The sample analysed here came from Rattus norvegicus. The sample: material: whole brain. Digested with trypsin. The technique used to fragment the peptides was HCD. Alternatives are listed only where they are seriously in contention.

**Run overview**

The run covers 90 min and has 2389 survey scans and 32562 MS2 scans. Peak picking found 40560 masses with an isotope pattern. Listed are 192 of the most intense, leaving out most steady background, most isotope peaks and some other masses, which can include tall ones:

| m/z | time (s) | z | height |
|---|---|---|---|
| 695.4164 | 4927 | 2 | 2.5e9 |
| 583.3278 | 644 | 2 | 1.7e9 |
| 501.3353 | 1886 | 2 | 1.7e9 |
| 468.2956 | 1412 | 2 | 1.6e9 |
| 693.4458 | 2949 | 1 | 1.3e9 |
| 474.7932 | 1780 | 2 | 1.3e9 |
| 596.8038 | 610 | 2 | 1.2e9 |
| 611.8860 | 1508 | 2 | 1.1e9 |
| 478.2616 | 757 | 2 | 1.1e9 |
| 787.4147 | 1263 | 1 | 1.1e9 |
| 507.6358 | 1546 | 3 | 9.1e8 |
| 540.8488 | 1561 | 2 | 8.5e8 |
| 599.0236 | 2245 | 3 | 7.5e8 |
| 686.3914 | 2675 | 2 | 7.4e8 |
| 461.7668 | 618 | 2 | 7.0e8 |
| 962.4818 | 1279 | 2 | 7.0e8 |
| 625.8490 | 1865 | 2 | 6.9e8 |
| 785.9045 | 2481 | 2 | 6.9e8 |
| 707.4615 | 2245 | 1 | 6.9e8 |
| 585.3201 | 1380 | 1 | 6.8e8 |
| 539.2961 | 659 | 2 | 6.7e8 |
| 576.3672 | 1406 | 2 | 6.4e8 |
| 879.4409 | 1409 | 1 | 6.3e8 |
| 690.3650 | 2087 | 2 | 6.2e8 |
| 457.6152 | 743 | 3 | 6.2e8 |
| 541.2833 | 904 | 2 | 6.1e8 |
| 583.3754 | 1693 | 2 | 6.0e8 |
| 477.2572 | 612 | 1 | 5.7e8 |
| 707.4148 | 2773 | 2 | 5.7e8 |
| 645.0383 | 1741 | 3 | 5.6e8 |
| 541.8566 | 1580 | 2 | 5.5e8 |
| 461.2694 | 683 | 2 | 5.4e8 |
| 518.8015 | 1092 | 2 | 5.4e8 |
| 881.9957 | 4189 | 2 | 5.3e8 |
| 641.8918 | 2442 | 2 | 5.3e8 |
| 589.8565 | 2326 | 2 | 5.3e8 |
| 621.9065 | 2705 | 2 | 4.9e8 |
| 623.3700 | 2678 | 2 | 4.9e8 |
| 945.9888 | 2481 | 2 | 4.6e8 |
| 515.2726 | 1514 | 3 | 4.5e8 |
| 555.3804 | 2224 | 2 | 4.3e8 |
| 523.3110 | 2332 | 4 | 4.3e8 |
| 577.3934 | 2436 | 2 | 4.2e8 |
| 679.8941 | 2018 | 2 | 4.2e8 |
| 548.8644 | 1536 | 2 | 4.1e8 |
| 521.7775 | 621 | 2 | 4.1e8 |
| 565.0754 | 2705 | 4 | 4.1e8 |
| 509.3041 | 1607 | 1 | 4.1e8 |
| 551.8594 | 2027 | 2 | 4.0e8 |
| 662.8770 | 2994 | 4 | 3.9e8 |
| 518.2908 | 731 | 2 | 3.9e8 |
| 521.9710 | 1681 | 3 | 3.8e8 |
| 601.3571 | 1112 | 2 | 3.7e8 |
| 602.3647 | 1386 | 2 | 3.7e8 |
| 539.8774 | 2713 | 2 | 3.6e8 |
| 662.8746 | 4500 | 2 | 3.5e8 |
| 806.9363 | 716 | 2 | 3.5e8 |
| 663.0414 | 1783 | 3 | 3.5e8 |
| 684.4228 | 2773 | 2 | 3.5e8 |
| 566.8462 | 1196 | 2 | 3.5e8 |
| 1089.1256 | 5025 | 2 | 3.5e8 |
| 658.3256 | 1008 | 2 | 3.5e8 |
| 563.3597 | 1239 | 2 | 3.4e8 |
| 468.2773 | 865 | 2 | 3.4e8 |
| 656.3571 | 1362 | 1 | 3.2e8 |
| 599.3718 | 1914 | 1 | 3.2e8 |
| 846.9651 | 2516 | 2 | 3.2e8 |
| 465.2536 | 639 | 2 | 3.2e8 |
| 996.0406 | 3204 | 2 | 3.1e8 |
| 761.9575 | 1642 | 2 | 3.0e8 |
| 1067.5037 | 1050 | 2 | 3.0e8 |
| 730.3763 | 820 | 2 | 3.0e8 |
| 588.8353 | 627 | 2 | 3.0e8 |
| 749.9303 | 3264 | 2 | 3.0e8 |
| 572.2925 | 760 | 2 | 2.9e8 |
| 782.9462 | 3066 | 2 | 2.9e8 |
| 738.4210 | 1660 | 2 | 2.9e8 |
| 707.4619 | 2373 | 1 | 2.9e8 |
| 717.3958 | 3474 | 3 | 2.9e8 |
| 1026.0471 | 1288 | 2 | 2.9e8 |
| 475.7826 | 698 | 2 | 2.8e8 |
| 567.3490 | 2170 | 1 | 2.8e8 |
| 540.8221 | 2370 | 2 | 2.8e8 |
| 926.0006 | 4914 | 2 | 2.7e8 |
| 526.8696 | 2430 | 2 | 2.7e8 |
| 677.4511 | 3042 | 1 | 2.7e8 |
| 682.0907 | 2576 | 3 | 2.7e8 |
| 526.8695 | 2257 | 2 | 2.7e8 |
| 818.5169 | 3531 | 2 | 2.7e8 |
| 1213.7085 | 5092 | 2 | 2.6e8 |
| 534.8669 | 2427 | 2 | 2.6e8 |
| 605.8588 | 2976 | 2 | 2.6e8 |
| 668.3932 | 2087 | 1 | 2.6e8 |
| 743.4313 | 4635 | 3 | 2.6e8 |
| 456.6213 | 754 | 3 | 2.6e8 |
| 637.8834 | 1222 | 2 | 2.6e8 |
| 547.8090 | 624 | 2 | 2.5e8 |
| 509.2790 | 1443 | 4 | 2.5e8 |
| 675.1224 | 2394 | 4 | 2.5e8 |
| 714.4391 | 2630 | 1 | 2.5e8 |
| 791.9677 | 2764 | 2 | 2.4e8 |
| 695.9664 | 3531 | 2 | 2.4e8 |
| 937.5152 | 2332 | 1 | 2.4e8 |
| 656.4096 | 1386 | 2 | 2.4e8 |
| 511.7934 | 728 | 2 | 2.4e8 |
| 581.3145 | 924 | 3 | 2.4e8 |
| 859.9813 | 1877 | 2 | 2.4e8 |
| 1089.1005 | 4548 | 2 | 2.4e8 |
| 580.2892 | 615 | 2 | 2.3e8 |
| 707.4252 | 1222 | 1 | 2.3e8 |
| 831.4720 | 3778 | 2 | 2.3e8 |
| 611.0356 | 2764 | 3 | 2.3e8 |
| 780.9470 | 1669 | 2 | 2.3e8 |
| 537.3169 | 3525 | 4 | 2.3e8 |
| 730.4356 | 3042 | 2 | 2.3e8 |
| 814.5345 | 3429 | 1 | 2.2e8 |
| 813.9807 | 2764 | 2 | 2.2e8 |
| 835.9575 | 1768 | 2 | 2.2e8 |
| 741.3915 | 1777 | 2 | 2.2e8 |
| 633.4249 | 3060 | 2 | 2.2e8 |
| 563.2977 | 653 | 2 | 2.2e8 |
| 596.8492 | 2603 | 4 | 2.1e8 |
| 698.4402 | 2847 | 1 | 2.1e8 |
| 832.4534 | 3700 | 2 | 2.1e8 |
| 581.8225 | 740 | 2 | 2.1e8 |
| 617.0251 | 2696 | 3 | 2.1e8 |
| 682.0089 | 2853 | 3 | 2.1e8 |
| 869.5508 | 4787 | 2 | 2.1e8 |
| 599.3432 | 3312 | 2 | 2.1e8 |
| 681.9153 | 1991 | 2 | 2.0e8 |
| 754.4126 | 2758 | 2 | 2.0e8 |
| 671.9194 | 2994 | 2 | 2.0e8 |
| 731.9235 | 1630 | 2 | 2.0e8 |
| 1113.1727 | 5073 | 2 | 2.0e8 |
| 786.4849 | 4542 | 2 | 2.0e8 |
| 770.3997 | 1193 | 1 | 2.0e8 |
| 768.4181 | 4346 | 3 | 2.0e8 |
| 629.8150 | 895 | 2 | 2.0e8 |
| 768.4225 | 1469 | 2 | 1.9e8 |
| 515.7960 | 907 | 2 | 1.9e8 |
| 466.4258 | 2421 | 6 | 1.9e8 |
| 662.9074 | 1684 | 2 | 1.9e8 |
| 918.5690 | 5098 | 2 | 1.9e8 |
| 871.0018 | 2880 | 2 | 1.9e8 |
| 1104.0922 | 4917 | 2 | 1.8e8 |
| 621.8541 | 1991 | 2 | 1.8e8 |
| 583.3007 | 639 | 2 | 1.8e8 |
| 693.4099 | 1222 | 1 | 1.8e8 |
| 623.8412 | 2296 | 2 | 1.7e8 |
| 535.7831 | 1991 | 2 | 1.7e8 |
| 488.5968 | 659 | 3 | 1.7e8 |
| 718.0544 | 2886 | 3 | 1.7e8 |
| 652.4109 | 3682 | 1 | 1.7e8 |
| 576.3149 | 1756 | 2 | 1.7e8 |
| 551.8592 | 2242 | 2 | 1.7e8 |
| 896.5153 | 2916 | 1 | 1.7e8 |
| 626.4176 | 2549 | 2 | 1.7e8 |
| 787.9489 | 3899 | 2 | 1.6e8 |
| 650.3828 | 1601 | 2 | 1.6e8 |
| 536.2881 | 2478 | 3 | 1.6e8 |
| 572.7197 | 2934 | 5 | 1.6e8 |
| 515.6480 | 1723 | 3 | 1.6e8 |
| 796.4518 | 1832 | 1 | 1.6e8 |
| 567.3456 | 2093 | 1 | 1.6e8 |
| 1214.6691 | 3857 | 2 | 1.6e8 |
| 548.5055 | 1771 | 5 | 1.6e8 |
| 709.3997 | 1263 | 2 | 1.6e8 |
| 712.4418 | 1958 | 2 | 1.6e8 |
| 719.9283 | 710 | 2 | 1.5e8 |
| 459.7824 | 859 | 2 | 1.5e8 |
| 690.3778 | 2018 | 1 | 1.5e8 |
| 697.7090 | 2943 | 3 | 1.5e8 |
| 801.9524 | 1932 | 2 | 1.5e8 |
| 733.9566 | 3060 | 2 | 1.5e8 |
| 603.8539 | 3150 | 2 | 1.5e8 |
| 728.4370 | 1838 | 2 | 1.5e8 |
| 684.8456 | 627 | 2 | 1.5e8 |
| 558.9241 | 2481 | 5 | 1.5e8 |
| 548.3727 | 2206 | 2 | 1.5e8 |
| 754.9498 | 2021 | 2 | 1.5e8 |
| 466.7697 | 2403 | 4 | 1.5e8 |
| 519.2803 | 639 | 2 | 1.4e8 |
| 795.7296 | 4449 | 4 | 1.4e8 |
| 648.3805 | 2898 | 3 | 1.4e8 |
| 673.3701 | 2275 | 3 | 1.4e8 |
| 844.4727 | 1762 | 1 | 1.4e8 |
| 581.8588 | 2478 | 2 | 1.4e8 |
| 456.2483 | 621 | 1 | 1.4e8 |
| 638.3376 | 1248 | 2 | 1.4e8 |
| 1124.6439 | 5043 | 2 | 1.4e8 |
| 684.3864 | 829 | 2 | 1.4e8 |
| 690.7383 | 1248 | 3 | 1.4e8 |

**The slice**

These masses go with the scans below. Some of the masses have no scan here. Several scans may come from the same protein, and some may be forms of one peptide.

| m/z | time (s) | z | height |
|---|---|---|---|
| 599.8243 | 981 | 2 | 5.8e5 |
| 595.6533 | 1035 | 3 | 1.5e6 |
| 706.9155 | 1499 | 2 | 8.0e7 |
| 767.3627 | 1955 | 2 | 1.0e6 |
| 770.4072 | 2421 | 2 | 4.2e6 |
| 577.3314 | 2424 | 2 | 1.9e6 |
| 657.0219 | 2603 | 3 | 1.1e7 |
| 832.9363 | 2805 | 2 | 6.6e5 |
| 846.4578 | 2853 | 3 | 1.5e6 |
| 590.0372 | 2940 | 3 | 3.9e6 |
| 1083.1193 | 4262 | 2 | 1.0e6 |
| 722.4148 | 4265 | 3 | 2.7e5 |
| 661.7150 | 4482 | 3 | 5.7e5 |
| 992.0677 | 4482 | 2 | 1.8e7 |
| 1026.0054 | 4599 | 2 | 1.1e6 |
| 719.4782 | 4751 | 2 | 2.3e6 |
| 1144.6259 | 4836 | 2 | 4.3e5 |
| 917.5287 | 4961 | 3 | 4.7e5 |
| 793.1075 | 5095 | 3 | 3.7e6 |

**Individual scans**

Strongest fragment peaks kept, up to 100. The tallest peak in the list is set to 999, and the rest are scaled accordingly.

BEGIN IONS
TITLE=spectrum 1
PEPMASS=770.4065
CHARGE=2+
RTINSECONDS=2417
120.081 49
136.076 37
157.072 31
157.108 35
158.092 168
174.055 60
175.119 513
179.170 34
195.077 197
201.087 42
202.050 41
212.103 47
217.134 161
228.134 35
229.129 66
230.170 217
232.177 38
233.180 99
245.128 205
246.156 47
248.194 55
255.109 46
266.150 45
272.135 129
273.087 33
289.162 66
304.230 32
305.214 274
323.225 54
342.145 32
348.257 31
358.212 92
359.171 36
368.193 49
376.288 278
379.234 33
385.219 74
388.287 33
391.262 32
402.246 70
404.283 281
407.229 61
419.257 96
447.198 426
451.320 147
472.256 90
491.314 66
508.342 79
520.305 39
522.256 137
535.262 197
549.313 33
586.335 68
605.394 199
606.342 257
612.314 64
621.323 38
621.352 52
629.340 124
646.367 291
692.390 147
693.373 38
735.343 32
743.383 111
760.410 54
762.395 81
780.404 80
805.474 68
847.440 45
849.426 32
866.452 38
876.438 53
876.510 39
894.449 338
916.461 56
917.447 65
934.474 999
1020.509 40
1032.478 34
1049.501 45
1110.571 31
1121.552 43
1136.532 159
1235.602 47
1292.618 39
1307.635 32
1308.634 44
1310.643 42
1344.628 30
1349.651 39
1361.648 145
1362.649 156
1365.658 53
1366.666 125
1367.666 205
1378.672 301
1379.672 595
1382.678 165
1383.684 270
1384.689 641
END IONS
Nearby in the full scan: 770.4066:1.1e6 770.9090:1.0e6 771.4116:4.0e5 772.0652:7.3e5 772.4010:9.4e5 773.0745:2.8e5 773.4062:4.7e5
Best match: [TMTpro]-VSDSSNPFLNR (99%)
Assigned peaks:
- 175.119: y1
- 289.162: y2
- 402.246: y3
- 549.313: y4
- 646.367: y5
- 760.410: y6
- 847.440: y7
- 934.474: y8
- 1049.501: y9
- 1136.532: y10
- 404.283: b1
- 491.314: b2
- 606.342: b3
- 693.373: b4
- 780.404: b5
- 894.449: b6
- 157.108: y1-H2O
- 158.092: y1-NH3
- 272.135: y2-NH3
- 385.219: y3-NH3
- 629.340: y5-NH3
- 743.383: y6-NH3
- 916.461: y8-H2O
- 917.447: y8-NH3
- 1032.478: y9-NH3
- 762.395: b5-H2O
- 876.438: b6-H2O
- 1121.552: b8-NH3
- 376.288: a1
- 866.452: a6
- 358.212: internal PFL
- 359.171: internal NPF
- 472.256: internal NPFL
- 120.081: imm F
- 305.214: whole tag

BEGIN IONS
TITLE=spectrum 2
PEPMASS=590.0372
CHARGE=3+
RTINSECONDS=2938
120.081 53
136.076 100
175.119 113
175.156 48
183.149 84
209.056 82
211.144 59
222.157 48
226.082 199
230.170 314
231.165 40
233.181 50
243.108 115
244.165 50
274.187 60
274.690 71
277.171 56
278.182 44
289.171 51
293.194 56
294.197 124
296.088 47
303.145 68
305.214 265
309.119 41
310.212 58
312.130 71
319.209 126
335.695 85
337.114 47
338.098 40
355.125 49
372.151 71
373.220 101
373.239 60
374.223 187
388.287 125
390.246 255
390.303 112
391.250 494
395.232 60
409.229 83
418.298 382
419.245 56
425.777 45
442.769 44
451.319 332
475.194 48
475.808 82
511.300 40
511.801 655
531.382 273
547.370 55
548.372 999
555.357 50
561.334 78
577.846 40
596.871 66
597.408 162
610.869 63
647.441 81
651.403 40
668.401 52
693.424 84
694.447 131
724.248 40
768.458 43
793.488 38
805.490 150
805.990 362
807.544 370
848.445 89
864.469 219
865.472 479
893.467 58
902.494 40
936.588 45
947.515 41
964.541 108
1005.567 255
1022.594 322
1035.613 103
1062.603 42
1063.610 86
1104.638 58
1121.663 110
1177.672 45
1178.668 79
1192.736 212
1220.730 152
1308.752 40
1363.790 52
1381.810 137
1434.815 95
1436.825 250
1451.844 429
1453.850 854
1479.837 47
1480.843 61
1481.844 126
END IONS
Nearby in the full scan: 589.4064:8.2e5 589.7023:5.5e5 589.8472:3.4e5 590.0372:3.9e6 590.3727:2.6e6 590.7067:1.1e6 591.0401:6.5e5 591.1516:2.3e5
Best match: [TMTpro]-IASTIPPHVPK[TMTpro] (90%)
Assigned peaks:
- 451.319: y1
- 548.372: y2
- 274.690: y2^2
- 647.441: y3
- 1192.736: y8
- 596.871: y8^2
- 418.298: b1
- 1121.663: b8
- 561.334: b8^2
- 1220.730: b9
- 610.869: b9^2
- 390.303: a1
- 305.214: whole tag

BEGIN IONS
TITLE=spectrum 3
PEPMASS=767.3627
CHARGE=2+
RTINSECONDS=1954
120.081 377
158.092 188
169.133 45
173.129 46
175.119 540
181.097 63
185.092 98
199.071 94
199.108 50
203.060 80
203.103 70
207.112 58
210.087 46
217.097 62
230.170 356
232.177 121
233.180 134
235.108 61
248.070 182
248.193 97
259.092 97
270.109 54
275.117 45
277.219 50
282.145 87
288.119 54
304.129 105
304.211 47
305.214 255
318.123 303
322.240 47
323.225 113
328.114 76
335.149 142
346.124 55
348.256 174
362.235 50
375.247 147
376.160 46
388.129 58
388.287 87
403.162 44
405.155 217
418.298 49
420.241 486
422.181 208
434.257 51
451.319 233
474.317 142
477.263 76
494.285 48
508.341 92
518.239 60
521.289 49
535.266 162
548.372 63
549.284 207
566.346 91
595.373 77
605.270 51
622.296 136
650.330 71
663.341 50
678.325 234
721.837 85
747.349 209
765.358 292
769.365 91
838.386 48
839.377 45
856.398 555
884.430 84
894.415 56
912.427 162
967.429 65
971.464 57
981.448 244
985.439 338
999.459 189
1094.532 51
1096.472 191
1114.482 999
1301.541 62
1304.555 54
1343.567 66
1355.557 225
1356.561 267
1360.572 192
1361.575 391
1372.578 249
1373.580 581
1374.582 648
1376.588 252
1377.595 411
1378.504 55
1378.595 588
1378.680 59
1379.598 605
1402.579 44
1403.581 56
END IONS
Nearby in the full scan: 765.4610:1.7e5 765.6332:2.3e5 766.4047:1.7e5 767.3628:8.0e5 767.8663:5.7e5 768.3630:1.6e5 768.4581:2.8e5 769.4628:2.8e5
Best match: [TMTpro]-DEESFSLSC[Carbamidomethyl]R (99%)
Assigned peaks:
- 175.119: y1
- 335.149: y2
- 422.181: y3
- 535.266: y4
- 622.296: y5
- 769.365: y6
- 856.398: y7
- 985.439: y8
- 1114.482: y9
- 420.241: b1
- 549.284: b2
- 678.325: b3
- 765.358: b4
- 912.427: b5
- 999.459: b6
- 158.092: y1-NH3
- 318.123: y2-NH3
- 405.155: y3-NH3
- 518.239: y4-NH3
- 605.270: y5-NH3
- 838.386: y7-H2O
- 839.377: y7-NH3
- 967.429: y8-H2O
- 1096.472: y9-H2O
- 747.349: b4-H2O
- 894.415: b5-H2O
- 981.448: b6-H2O
- 1094.532: b7-H2O
- 521.289: a2
- 650.330: a3
- 884.430: a5
- 971.464: a6
- 207.112: internal SF-CO
- 217.097: internal SF-H2O
- 235.108: internal SF
- 248.070: internal SC[Carbamidomethyl]
- 259.092: internal EE
- 328.114: internal EES-H2O
- 346.124: internal EES
- 120.081: imm F
- 305.214: whole tag

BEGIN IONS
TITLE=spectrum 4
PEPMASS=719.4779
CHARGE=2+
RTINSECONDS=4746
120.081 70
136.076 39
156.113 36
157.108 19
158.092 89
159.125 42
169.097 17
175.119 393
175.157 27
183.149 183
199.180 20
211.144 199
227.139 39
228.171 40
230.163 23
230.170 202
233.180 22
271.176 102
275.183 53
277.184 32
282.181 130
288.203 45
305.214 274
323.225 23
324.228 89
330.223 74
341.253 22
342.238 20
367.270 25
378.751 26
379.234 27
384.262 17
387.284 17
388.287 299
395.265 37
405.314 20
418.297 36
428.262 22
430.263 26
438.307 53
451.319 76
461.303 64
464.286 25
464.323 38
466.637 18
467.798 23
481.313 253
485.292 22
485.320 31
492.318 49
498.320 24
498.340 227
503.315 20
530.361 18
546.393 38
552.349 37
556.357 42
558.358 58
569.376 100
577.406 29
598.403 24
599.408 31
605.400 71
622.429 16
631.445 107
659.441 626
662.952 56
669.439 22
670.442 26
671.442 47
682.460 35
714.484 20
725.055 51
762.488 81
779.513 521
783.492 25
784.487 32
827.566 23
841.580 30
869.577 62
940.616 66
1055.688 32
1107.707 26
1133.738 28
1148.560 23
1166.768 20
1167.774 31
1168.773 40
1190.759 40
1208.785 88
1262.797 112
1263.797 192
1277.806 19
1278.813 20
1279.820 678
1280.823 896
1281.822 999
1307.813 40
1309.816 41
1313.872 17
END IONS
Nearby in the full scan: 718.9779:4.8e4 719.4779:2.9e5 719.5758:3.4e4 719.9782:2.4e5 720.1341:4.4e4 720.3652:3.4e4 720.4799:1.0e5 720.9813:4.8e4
Best match: [Acetyl]-ALK[TMTpro]PLAPLLR (99%)
Assigned peaks:
- 175.119: y1
- 288.203: y2
- 498.340: y4
- 569.376: y5
- 682.460: y6
- 779.513: y7
- 662.952: y9^2
- 227.139: b2
- 659.441: b3
- 869.577: b5
- 940.616: b6
- 157.108: y1-H2O
- 158.092: y1-NH3
- 271.176: y2-NH3
- 384.262: y3-NH3
- 481.313: y4-NH3
- 552.349: y5-NH3
- 762.488: y7-NH3
- 631.445: a3
- 841.580: a5
- 282.181: internal PLA
- 324.228: internal PLL
- 379.234: internal PLAP
- 395.265: internal LAPL
- 492.318: internal PLAPL
- 605.400: internal PLAPLL
- 714.484: internal K[TMTpro]PLA
- 305.214: whole tag

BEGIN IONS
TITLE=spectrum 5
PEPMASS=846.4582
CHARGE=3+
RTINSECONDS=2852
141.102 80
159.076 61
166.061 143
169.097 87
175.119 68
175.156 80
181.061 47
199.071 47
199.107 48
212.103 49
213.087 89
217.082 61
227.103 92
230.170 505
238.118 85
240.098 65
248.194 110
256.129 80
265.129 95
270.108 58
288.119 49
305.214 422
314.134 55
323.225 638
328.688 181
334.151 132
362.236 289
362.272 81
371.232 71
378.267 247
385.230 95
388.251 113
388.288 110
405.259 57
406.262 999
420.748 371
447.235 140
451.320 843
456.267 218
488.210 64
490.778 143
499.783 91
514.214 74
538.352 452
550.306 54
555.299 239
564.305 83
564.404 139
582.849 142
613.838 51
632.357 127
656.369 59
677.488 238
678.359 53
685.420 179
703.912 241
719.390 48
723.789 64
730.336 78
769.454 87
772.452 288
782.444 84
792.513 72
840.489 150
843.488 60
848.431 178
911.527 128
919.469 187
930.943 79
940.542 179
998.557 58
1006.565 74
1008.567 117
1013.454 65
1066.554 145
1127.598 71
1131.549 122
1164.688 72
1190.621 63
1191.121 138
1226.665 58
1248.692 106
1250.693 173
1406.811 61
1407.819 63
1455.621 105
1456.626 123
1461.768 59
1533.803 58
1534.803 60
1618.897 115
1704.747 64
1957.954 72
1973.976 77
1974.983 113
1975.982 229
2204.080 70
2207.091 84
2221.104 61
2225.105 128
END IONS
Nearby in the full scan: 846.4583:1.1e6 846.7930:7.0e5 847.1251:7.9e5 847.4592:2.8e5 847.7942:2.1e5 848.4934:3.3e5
Best match: [TMTpro]-TPESEAPDIESREDLIK[TMTpro] (99%)
Assigned peaks:
- 451.320: y1
- 564.404: y2
- 677.488: y3
- 792.513: y4
- 1164.688: y7
- 582.849: y7^2
- 1406.811: y9
- 703.912: y9^2
- 1618.897: y11
- 1066.554: y16^2
- 406.262: b1
- 632.357: b3
- 719.390: b4
- 848.431: b5
- 919.469: b6
- 1131.549: b8
- 930.943: b14^2
- 1973.976: b15
- 388.251: y4-NH3^2
- 378.267: a1
- 270.108: internal SEA-H2O
- 288.119: internal SEA
- 314.134: internal PES
- 488.210: internal SRED
- 514.214: internal PESEA
- 305.214: whole tag
- 1407.819: y9 iso1
- 1974.983: b15 iso1
- 1975.982: b15 iso2

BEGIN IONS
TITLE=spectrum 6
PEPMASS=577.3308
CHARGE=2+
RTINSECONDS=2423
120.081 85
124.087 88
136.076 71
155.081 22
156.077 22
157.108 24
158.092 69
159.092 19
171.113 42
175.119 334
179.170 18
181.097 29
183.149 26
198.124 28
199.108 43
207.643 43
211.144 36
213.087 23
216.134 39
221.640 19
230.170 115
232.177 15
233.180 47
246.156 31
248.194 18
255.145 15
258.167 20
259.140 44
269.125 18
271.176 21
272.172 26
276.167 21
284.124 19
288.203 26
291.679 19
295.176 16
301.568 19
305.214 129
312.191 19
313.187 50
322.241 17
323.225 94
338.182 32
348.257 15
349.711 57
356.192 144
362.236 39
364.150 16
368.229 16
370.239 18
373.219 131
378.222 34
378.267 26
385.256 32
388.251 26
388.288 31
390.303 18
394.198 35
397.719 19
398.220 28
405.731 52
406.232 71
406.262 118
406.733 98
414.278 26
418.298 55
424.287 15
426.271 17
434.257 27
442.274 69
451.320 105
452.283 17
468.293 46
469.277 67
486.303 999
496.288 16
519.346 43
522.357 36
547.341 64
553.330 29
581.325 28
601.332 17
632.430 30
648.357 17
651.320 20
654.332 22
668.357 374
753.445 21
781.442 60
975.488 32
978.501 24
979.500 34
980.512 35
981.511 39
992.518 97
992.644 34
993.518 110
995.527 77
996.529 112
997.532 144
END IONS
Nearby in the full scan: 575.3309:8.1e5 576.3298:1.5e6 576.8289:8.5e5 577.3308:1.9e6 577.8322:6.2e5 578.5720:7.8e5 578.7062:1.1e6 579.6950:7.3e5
Best match: [TMTpro]-TFDLPTR (98%)
Assigned peaks:
- 175.119: y1
- 276.167: y2
- 373.219: y3
- 486.303: y4
- 601.332: y5
- 406.262: b1
- 553.330: b2
- 668.357: b3
- 781.442: b4
- 157.108: y1-H2O
- 158.092: y1-NH3
- 259.140: y2-NH3
- 356.192: y3-NH3
- 468.293: y4-H2O
- 469.277: y4-NH3
- 378.267: a1
- 753.445: a4
- 171.113: internal PT-CO
- 181.097: internal PT-H2O
- 183.149: internal LP-CO
- 199.108: internal PT
- 211.144: internal LP
- 312.191: internal LPT
- 120.081: imm F
- 305.214: whole tag

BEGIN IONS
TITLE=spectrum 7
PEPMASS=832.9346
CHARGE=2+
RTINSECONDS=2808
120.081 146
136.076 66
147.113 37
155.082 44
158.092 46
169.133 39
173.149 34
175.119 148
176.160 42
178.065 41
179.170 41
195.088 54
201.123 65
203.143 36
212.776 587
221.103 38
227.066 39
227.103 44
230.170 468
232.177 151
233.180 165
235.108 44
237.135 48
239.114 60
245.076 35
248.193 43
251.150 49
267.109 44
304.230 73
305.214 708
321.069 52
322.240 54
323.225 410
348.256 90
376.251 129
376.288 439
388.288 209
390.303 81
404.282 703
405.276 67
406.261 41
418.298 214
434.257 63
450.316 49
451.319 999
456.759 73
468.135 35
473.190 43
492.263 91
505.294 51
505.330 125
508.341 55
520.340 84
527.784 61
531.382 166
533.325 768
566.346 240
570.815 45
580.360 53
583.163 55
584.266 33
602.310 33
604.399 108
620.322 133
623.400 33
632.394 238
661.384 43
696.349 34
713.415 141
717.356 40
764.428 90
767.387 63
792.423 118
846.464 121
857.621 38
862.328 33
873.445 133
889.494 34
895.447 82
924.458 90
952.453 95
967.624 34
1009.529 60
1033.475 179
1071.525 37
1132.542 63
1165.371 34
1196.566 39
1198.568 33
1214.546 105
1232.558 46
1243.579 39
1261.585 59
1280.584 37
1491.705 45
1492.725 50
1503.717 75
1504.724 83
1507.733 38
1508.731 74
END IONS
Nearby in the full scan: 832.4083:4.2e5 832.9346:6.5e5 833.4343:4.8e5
Best match: [TMTpro]-VEVC[Carbamidomethyl]C[Carbamidomethyl]FDK[TMTpro] (99%)
Assigned peaks:
- 451.319: y1
- 566.346: y2
- 713.415: y3
- 873.445: y4
- 1033.475: y5
- 1132.542: y6
- 1261.585: y7
- 404.282: b1
- 533.325: b2
- 632.394: b3
- 792.423: b4
- 952.453: b5
- 1214.546: b7
- 1243.579: y7-H2O
- 376.288: a1
- 505.330: a2
- 604.399: a3
- 764.428: a4
- 924.458: a5
- 468.135: internal C[Carbamidomethyl]C[Carbamidomethyl]F
- 583.163: internal C[Carbamidomethyl]C[Carbamidomethyl]FD
- 120.081: imm F
- 305.214: whole tag

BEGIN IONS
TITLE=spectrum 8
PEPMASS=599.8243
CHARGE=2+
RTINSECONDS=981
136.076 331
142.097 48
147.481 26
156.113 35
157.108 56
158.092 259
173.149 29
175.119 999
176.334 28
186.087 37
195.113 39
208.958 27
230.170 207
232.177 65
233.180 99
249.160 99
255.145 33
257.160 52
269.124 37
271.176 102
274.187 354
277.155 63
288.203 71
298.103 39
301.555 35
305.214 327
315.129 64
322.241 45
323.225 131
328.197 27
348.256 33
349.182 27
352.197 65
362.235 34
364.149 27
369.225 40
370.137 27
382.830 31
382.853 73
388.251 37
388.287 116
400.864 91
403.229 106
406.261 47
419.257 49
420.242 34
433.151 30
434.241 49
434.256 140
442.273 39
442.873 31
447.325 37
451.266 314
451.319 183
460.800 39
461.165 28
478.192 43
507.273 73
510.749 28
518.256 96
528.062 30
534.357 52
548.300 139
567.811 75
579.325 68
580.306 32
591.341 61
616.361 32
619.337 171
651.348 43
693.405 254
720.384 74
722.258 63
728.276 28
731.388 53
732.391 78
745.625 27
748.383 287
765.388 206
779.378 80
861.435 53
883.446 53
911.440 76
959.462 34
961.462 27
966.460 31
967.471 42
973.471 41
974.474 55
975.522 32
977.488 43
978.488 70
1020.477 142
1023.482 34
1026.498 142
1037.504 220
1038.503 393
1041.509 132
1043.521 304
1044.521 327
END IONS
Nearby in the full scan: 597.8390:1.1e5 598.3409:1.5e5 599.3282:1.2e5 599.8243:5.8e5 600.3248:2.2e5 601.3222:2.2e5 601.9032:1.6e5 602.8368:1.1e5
Best match: [TMTpro]-ENAEYLR (99%)
Assigned peaks:
- 175.119: y1
- 288.203: y2
- 451.266: y3
- 580.306: y4
- 651.348: y5
- 765.388: y6
- 434.256: b1
- 548.300: b2
- 619.337: b3
- 748.383: b4
- 911.440: b5
- 157.108: y1-H2O
- 158.092: y1-NH3
- 271.176: y2-NH3
- 434.241: y3-NH3
- 406.261: a1
- 591.341: a3
- 720.384: a4
- 883.446: a5
- 315.129: internal NAE
- 364.149: internal AEY
- 478.192: internal NAEY
- 136.076: imm Y
- 305.214: whole tag

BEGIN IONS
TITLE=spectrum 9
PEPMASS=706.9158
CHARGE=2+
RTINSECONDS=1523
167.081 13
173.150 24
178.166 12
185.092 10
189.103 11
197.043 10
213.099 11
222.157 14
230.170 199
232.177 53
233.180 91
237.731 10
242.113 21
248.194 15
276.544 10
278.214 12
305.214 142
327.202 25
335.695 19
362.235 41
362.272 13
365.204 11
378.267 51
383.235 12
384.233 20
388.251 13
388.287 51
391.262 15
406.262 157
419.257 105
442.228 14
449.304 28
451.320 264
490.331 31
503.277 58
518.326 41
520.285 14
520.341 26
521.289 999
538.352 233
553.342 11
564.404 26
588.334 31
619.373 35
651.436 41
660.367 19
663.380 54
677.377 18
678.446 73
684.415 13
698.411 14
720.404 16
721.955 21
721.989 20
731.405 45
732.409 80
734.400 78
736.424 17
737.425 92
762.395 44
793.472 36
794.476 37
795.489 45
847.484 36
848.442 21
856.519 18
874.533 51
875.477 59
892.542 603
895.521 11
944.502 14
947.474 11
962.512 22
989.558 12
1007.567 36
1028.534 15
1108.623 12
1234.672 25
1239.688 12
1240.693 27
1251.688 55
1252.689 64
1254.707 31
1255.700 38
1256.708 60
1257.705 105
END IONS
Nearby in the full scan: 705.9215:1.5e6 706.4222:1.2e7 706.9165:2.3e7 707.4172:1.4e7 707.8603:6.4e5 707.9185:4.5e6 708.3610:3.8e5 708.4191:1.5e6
Best match: [TMTpro]-TDPSGLSK[TMTpro] (98%)
Assigned peaks:
- 451.320: y1
- 538.352: y2
- 651.436: y3
- 795.489: y5
- 892.542: y6
- 1007.567: y7
- 406.262: b1
- 521.289: b2
- 762.395: b5
- 875.477: b6
- 962.512: b7
- 520.341: y2-H2O
- 874.533: y6-H2O
- 989.558: y7-H2O
- 503.277: b2-H2O
- 944.502: b7-H2O
- 378.267: a1
- 734.400: a5
- 847.484: a6
- 167.081: internal PS-H2O
- 185.092: internal PS
- 242.113: internal PSG
- 442.228: internal PSGLS
- 305.214: whole tag

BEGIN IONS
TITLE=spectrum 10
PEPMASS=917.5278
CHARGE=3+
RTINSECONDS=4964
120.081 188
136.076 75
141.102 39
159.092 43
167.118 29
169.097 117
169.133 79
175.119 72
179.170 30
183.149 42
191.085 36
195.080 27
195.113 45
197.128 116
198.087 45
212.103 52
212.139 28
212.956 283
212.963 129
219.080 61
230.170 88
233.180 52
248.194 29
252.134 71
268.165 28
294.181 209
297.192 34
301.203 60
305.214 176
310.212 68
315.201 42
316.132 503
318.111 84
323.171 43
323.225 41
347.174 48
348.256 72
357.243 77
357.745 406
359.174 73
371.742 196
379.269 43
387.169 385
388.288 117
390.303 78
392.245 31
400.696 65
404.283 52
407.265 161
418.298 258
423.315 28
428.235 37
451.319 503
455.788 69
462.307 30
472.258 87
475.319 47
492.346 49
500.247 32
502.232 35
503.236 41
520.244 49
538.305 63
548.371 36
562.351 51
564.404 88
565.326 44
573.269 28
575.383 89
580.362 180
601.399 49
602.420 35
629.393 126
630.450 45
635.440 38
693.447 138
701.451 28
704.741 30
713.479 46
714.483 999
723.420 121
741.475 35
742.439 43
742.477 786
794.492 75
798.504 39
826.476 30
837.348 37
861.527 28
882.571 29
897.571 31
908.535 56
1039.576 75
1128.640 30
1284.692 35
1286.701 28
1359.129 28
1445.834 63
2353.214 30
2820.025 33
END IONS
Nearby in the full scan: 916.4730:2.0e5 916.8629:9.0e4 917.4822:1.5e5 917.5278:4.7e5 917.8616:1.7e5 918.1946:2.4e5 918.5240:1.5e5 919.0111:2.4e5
Best match: [TMTpro]-IGM[Oxidation]AIPAM[Oxidation]AIPPVIMNTLEK[TMTpro] (90%)
Assigned peaks:
- 451.319: y1
- 580.362: y2
- 693.447: y3
- 794.492: y4
- 908.535: y5
- 1039.576: y6
- 1445.834: y10
- 723.420: y10^2
- 418.298: b1
- 475.319: b2
- 562.351: y2-H2O
- 629.393: b4-CH4SO
- 742.477: b5-CH4SO
- 1128.640: b9-CH4SO
- 390.303: a1
- 305.214: whole tag

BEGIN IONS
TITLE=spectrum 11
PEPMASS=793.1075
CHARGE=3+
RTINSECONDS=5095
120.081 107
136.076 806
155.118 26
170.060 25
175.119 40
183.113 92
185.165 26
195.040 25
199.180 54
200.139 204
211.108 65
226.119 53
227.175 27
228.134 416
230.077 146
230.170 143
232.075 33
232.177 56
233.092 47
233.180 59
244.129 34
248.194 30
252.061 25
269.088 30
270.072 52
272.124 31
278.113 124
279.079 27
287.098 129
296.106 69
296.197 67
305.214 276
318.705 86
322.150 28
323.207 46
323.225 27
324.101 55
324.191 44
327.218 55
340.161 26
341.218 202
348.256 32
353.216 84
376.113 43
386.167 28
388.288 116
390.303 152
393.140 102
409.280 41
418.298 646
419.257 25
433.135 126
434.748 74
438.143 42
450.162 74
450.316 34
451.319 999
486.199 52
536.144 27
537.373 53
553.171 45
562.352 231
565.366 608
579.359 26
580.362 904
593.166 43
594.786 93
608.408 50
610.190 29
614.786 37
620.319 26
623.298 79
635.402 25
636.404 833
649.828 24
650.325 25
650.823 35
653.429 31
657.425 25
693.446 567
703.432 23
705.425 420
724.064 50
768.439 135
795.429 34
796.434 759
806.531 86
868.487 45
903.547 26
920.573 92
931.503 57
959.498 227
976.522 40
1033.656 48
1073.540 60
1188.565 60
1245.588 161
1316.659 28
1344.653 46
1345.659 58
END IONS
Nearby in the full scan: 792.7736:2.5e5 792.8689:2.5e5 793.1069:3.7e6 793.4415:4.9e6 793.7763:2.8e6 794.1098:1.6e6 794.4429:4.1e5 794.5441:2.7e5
Best match: [TMTpro]-LFAC[Carbamidomethyl]YNDGVINLLEK[TMTpro] (99%)
Assigned peaks:
- 451.319: y1
- 580.362: y2
- 693.446: y3
- 806.531: y4
- 920.573: y5
- 1033.656: y6
- 418.298: b1
- 565.366: b2
- 636.404: b3
- 796.434: b4
- 959.498: b5
- 1073.540: b6
- 1188.565: b7
- 1245.588: b8
- 1344.653: b9
- 562.352: y2-H2O
- 903.547: y5-NH3
- 390.303: a1
- 537.373: a2
- 608.408: a3
- 768.439: a4
- 931.503: a5
- 1316.659: a9
- 199.180: internal LL-CO
- 200.139: internal IN-CO
- 227.175: internal LL
- 228.134: internal IN
- 230.077: internal ND
- 232.075: internal AC[Carbamidomethyl]
- 272.124: internal DGV
- 278.113: internal YN
- 287.098: internal NDG
- 296.106: internal C[Carbamidomethyl]Y-CO
- 324.101: internal C[Carbamidomethyl]Y
- 341.218: internal INL
- 386.167: internal NDGV
- 393.140: internal YND
- 438.143: internal C[Carbamidomethyl]YN
- 450.162: internal YNDG
- 553.171: internal C[Carbamidomethyl]YND
- 120.081: imm F
- 136.076: imm Y
- 305.214: whole tag
- 1345.659: b9 iso1

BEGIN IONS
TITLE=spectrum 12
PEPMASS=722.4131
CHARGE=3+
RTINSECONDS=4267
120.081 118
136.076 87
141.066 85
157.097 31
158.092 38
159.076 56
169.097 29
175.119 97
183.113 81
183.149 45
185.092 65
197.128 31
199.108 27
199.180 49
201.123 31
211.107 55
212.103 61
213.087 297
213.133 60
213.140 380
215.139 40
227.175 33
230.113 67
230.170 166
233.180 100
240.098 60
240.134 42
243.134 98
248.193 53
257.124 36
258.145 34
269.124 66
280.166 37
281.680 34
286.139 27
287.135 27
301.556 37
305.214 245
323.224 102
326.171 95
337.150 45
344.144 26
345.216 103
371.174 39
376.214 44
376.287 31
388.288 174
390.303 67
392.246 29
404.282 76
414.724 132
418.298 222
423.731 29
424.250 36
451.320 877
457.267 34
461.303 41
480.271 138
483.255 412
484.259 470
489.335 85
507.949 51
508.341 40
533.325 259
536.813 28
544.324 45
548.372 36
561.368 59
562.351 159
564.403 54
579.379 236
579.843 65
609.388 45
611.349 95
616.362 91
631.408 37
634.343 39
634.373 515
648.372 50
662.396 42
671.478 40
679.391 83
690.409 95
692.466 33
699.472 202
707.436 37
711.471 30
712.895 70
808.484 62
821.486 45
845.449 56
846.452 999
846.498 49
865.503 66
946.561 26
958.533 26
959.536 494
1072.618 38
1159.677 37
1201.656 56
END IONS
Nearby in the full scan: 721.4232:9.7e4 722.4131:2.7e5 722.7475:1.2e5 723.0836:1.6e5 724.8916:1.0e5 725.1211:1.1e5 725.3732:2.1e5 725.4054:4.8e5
Best match: [TMTpro]-LDTPDLLEVGTQQK[TMTpro] (99%)
Assigned peaks:
- 451.320: y1
- 579.379: y2
- 707.436: y3
- 808.484: y4
- 865.503: y5
- 418.298: b1
- 533.325: b2
- 634.373: b3
- 846.452: b5
- 959.536: b6
- 1072.618: b7
- 1201.656: b8
- 561.368: y2-H2O
- 562.351: y2-NH3
- 281.680: y2-NH3^2
- 690.409: y3-NH3
- 424.250: y5-H2O^2
- 946.561: y6-H2O
- 616.362: b3-H2O
- 390.303: a1
- 141.066: internal GT-H2O
- 157.097: internal VG
- 159.076: internal GT
- 185.092: internal PD-CO
- 199.108: internal TP
- 199.180: internal LL-CO
- 212.103: internal TQ-H2O
- 213.087: internal PD
- 215.139: internal LE-CO
- 227.175: internal LL
- 230.113: internal TQ
- 240.134: internal VGT-H2O
- 243.134: internal LE
- 257.124: internal QQ
- 258.145: internal VGT
- 269.124: internal GTQ-H2O
- 286.139: internal EVG
- 287.135: internal GTQ
- 326.171: internal PDL
- 305.214: whole tag

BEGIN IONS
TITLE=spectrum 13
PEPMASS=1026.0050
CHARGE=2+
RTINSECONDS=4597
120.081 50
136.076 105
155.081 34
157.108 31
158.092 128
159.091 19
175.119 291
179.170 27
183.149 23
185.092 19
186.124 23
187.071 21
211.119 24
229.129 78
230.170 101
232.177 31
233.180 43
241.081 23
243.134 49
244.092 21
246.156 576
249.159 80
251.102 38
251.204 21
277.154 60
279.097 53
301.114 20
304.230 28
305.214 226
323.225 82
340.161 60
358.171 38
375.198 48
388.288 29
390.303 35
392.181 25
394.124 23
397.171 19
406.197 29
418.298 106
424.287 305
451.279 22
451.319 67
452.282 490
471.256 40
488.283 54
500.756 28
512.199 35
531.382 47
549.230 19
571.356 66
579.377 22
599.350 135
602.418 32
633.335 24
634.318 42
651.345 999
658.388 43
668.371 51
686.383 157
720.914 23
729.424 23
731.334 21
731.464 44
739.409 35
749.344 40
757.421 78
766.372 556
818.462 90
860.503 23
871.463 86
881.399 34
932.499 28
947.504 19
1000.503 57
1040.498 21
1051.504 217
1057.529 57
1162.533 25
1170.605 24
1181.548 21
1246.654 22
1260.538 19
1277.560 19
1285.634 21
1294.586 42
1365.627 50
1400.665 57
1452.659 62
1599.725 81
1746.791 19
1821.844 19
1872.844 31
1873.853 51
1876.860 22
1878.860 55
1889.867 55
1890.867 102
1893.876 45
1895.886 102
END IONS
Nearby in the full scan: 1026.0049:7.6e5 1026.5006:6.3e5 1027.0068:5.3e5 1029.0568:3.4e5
Best match: [TMTpro]-FFSANEGLDDYLEAR (99%)
Assigned peaks:
- 175.119: y1
- 246.156: y2
- 375.198: y3
- 488.283: y4
- 651.345: y5
- 766.372: y6
- 881.399: y7
- 1051.504: y9
- 1294.586: y11
- 1365.627: y12
- 1452.659: y13
- 1599.725: y14
- 452.282: b1
- 599.350: b2
- 686.383: b3
- 757.421: b4
- 871.463: b5
- 1000.503: b6
- 1057.529: b7
- 1170.605: b8
- 1285.634: b9
- 1400.665: b10
- 157.108: y1-H2O
- 158.092: y1-NH3
- 229.129: y2-NH3
- 358.171: y3-NH3
- 471.256: y4-NH3
- 633.335: y5-H2O
- 634.318: y5-NH3
- 749.344: y6-NH3
- 1162.533: y10-H2O
- 1277.560: y11-NH3
- 668.371: b3-H2O
- 739.409: b4-H2O
- 1040.498: b7-NH3
- 424.287: a1
- 571.356: a2
- 658.388: a3
- 729.424: a4
- 187.071: internal EG
- 243.134: internal LE
- 244.092: internal NE
- 249.159: internal YL-CO
- 251.102: internal DY-CO
- 277.154: internal YL
- 279.097: internal DY
- 301.114: internal NEG
- 392.181: internal DYL
- 394.124: internal DDY
- 406.197: internal YLE
- 120.081: imm F
- 136.076: imm Y
- 305.214: whole tag

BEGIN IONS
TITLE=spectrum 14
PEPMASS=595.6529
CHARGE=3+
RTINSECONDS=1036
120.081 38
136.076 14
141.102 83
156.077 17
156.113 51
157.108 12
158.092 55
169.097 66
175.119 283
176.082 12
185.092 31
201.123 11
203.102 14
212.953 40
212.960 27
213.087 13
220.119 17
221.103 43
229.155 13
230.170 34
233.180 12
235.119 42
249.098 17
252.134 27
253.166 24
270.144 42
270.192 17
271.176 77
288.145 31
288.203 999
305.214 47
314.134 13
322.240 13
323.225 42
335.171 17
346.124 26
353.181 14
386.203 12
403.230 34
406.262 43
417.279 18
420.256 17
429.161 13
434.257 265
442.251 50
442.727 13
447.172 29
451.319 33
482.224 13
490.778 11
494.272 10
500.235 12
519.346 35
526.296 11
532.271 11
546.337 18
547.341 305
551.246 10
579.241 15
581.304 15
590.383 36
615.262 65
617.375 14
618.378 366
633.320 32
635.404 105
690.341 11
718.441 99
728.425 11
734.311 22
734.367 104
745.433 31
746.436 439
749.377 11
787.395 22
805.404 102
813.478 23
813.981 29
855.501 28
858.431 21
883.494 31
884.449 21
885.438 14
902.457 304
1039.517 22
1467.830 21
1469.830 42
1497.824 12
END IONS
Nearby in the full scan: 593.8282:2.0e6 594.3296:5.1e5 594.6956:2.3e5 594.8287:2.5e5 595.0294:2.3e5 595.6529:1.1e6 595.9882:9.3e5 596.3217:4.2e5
Best match: [TMTpro]-ELAQHPATTEDIR (99%)
Assigned peaks:
- 175.119: y1
- 288.203: y2
- 403.230: y3
- 532.271: y4
- 633.320: y5
- 734.367: y6
- 805.404: y7
- 902.457: y8
- 1039.517: y9
- 434.257: b1
- 547.341: b2
- 618.378: b3
- 746.436: b4
- 883.494: b5
- 442.251: b5^2
- 490.778: b6^2
- 526.296: b7^2
- 749.377: b11^2
- 157.108: y1-H2O
- 158.092: y1-NH3
- 270.192: y2-H2O
- 271.176: y2-NH3
- 386.203: y3-NH3
- 787.395: y7-H2O
- 884.449: y8-H2O
- 885.438: y8-NH3
- 442.727: y8-H2O^2
- 728.425: b4-H2O
- 406.262: a1
- 519.346: a2
- 590.383: a3
- 718.441: a4
- 855.501: a5
- 141.102: internal PA-CO
- 169.097: internal PA
- 185.092: internal TT-H2O
- 203.102: internal TT
- 235.119: internal HP
- 252.134: internal PAT-H2O
- 270.144: internal PAT
- 346.124: internal TED
- 447.172: internal TTED
- 500.235: internal PATTE
- 615.262: internal PATTED
- 305.214: whole tag

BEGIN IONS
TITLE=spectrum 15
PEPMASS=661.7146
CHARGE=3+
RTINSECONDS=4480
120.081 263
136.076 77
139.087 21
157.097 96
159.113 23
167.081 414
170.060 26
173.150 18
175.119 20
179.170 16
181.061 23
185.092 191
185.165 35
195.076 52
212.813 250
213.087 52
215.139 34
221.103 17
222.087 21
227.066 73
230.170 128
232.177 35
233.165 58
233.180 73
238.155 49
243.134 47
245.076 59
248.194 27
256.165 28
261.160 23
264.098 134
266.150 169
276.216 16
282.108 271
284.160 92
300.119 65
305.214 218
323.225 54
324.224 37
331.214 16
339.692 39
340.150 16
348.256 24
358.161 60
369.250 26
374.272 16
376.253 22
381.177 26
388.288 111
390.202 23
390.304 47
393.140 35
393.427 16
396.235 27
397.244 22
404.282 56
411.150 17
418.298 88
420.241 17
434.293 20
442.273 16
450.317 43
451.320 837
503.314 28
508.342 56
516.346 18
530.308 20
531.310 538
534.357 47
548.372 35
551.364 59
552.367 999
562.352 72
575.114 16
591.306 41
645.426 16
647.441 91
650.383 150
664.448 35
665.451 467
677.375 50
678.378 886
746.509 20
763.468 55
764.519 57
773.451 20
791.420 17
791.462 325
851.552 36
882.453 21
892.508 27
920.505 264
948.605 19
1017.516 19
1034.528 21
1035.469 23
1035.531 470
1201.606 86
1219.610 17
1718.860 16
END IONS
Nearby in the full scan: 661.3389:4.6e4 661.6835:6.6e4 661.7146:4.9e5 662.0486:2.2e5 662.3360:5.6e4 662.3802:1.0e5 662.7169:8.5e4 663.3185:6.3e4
Best match: [TMTpro]-PEFLEDPSVLTK[TMTpro] (99%)
Assigned peaks:
- 451.320: y1
- 552.367: y2
- 665.451: y3
- 764.519: y4
- 851.552: y5
- 948.605: y6
- 531.310: b2
- 678.378: b3
- 791.462: b4
- 920.505: b5
- 1035.531: b6
- 1219.610: b8
- 434.293: y1-NH3
- 534.357: y2-H2O
- 647.441: y3-H2O
- 324.224: y3-H2O^2
- 746.509: y4-H2O
- 773.451: b4-H2O
- 1017.516: b6-H2O
- 1201.606: b8-H2O
- 374.272: a1
- 503.314: a2
- 650.383: a3
- 763.468: a4
- 892.508: a5
- 157.097: internal PS-CO
- 167.081: internal PS-H2O
- 185.092: internal PS
- 213.087: internal DP
- 215.139: internal LT
- 227.066: internal ED-H2O
- 233.165: internal FL-CO
- 243.134: internal LE
- 245.076: internal ED
- 261.160: internal FL
- 266.150: internal PSV-H2O
- 282.108: internal DPS-H2O
- 284.160: internal PSV
- 300.119: internal DPS
- 340.150: internal LED-H2O
- 358.161: internal LED
- 390.202: internal EFL
- 397.244: internal PSVL
- 120.081: imm F
- 305.214: whole tag

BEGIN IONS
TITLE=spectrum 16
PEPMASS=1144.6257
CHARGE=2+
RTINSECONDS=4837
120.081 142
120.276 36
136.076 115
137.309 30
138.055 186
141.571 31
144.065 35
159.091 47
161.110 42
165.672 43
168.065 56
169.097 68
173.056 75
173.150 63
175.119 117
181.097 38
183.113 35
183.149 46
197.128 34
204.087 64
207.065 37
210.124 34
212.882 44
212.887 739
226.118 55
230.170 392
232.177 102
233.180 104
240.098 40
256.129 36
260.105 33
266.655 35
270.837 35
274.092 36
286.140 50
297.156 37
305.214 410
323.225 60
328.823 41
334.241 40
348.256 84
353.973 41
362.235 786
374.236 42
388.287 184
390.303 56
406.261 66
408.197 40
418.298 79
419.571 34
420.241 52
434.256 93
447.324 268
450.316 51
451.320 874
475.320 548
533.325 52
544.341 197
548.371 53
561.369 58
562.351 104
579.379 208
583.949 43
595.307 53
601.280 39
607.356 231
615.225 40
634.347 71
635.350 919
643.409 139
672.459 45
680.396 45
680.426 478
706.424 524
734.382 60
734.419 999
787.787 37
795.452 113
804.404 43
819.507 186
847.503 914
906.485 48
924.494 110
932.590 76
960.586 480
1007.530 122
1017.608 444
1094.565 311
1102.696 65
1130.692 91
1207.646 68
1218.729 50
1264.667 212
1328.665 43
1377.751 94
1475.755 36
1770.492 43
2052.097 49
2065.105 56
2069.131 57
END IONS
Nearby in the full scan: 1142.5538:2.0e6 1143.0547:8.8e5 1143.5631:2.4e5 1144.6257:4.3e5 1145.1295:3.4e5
Best match: [TMTpro]-GIC[Carbamidomethyl]VLLGISM[Oxidation]EDTQK[TMTpro] (99%)
Assigned peaks:
- 451.320: y1
- 579.379: y2
- 680.426: y3
- 795.452: y4
- 924.494: y5
- 1328.665: y9
- 362.235: b1
- 475.320: b2
- 635.350: b3
- 734.419: b4
- 847.503: b5
- 960.586: b6
- 1017.608: b7
- 1130.692: b8
- 561.369: y2-H2O
- 562.351: y2-NH3
- 906.485: y5-H2O
- 1007.530: y6-CH4SO
- 1094.565: y7-CH4SO
- 1207.646: y8-CH4SO
- 1264.667: y9-CH4SO
- 1377.751: y10-CH4SO
- 334.241: a1
- 447.324: a2
- 607.356: a3
- 706.424: a4
- 819.507: a5
- 932.590: a6
- 1102.696: a8
- 260.105: internal C[Carbamidomethyl]V
- 305.214: whole tag

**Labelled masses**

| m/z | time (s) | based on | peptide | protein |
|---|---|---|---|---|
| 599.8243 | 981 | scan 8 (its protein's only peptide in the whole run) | [TMTpro]-ENAEYLR | Egfr (rests on one peptide) |
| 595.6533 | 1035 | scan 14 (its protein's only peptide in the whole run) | [TMTpro]-ELAQHPATTEDIR | Ftsj3 (rests on one peptide) |
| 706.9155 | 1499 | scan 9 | [TMTpro]-TDPSGLSK[TMTpro] | Alcam |
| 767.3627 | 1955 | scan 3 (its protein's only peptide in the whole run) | [TMTpro]-DEESFSLSC[Carbamidomethyl]R | Dnajc24 (rests on one peptide) |
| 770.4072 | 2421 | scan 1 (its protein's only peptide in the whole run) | [TMTpro]-VSDSSNPFLNR | Car10 (rests on one peptide) |
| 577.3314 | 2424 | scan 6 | [TMTpro]-TFDLPTR | Icam1 |
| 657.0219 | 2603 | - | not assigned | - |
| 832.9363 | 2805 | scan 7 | [TMTpro]-VEVC[Carbamidomethyl]C[Carbamidomethyl]FDK[TMTpro] | Atp13a1 |
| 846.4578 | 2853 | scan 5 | [TMTpro]-TPESEAPDIESREDLIK[TMTpro] | Ppp1r21 |
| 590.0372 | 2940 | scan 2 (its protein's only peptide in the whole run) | [TMTpro]-IASTIPPHVPK[TMTpro] | Tgfbr2 (rests on one peptide) |
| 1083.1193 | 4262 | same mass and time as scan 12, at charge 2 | [TMTpro]-LDTPDLLEVGTQQK[TMTpro] | Icam1 |
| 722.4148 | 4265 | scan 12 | [TMTpro]-LDTPDLLEVGTQQK[TMTpro] | Icam1 |
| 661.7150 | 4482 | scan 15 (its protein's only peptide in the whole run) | [TMTpro]-PEFLEDPSVLTK[TMTpro] | Tmpo (rests on one peptide) |
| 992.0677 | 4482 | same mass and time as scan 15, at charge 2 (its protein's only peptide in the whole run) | [TMTpro]-PEFLEDPSVLTK[TMTpro] | Tmpo (rests on one peptide) |
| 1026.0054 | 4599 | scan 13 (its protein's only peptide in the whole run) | [TMTpro]-FFSANEGLDDYLEAR | Tmem151a (rests on one peptide) |
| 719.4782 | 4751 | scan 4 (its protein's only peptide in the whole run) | [Acetyl]-ALK[TMTpro]PLAPLLR | Asmtl (rests on one peptide) |
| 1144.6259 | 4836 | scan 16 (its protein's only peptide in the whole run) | [TMTpro]-GIC[Carbamidomethyl]VLLGISM[Oxidation]EDTQK[TMTpro] | Dtd1 (rests on one peptide) |
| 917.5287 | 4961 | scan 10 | [TMTpro]-IGM[Oxidation]AIPAM[Oxidation]AIPPVIMNTLEK[TMTpro] | Sfxn3 |
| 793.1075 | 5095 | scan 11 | [TMTpro]-LFAC[Carbamidomethyl]YNDGVINLLEK[TMTpro] | Snap91 |

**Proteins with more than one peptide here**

- Scans 6 and 12: 2 peptides of Intercellular adhesion molecule 1 (Icam1, Q00238). These scans cover residues 211-217 and 221-234 of its 545 residues.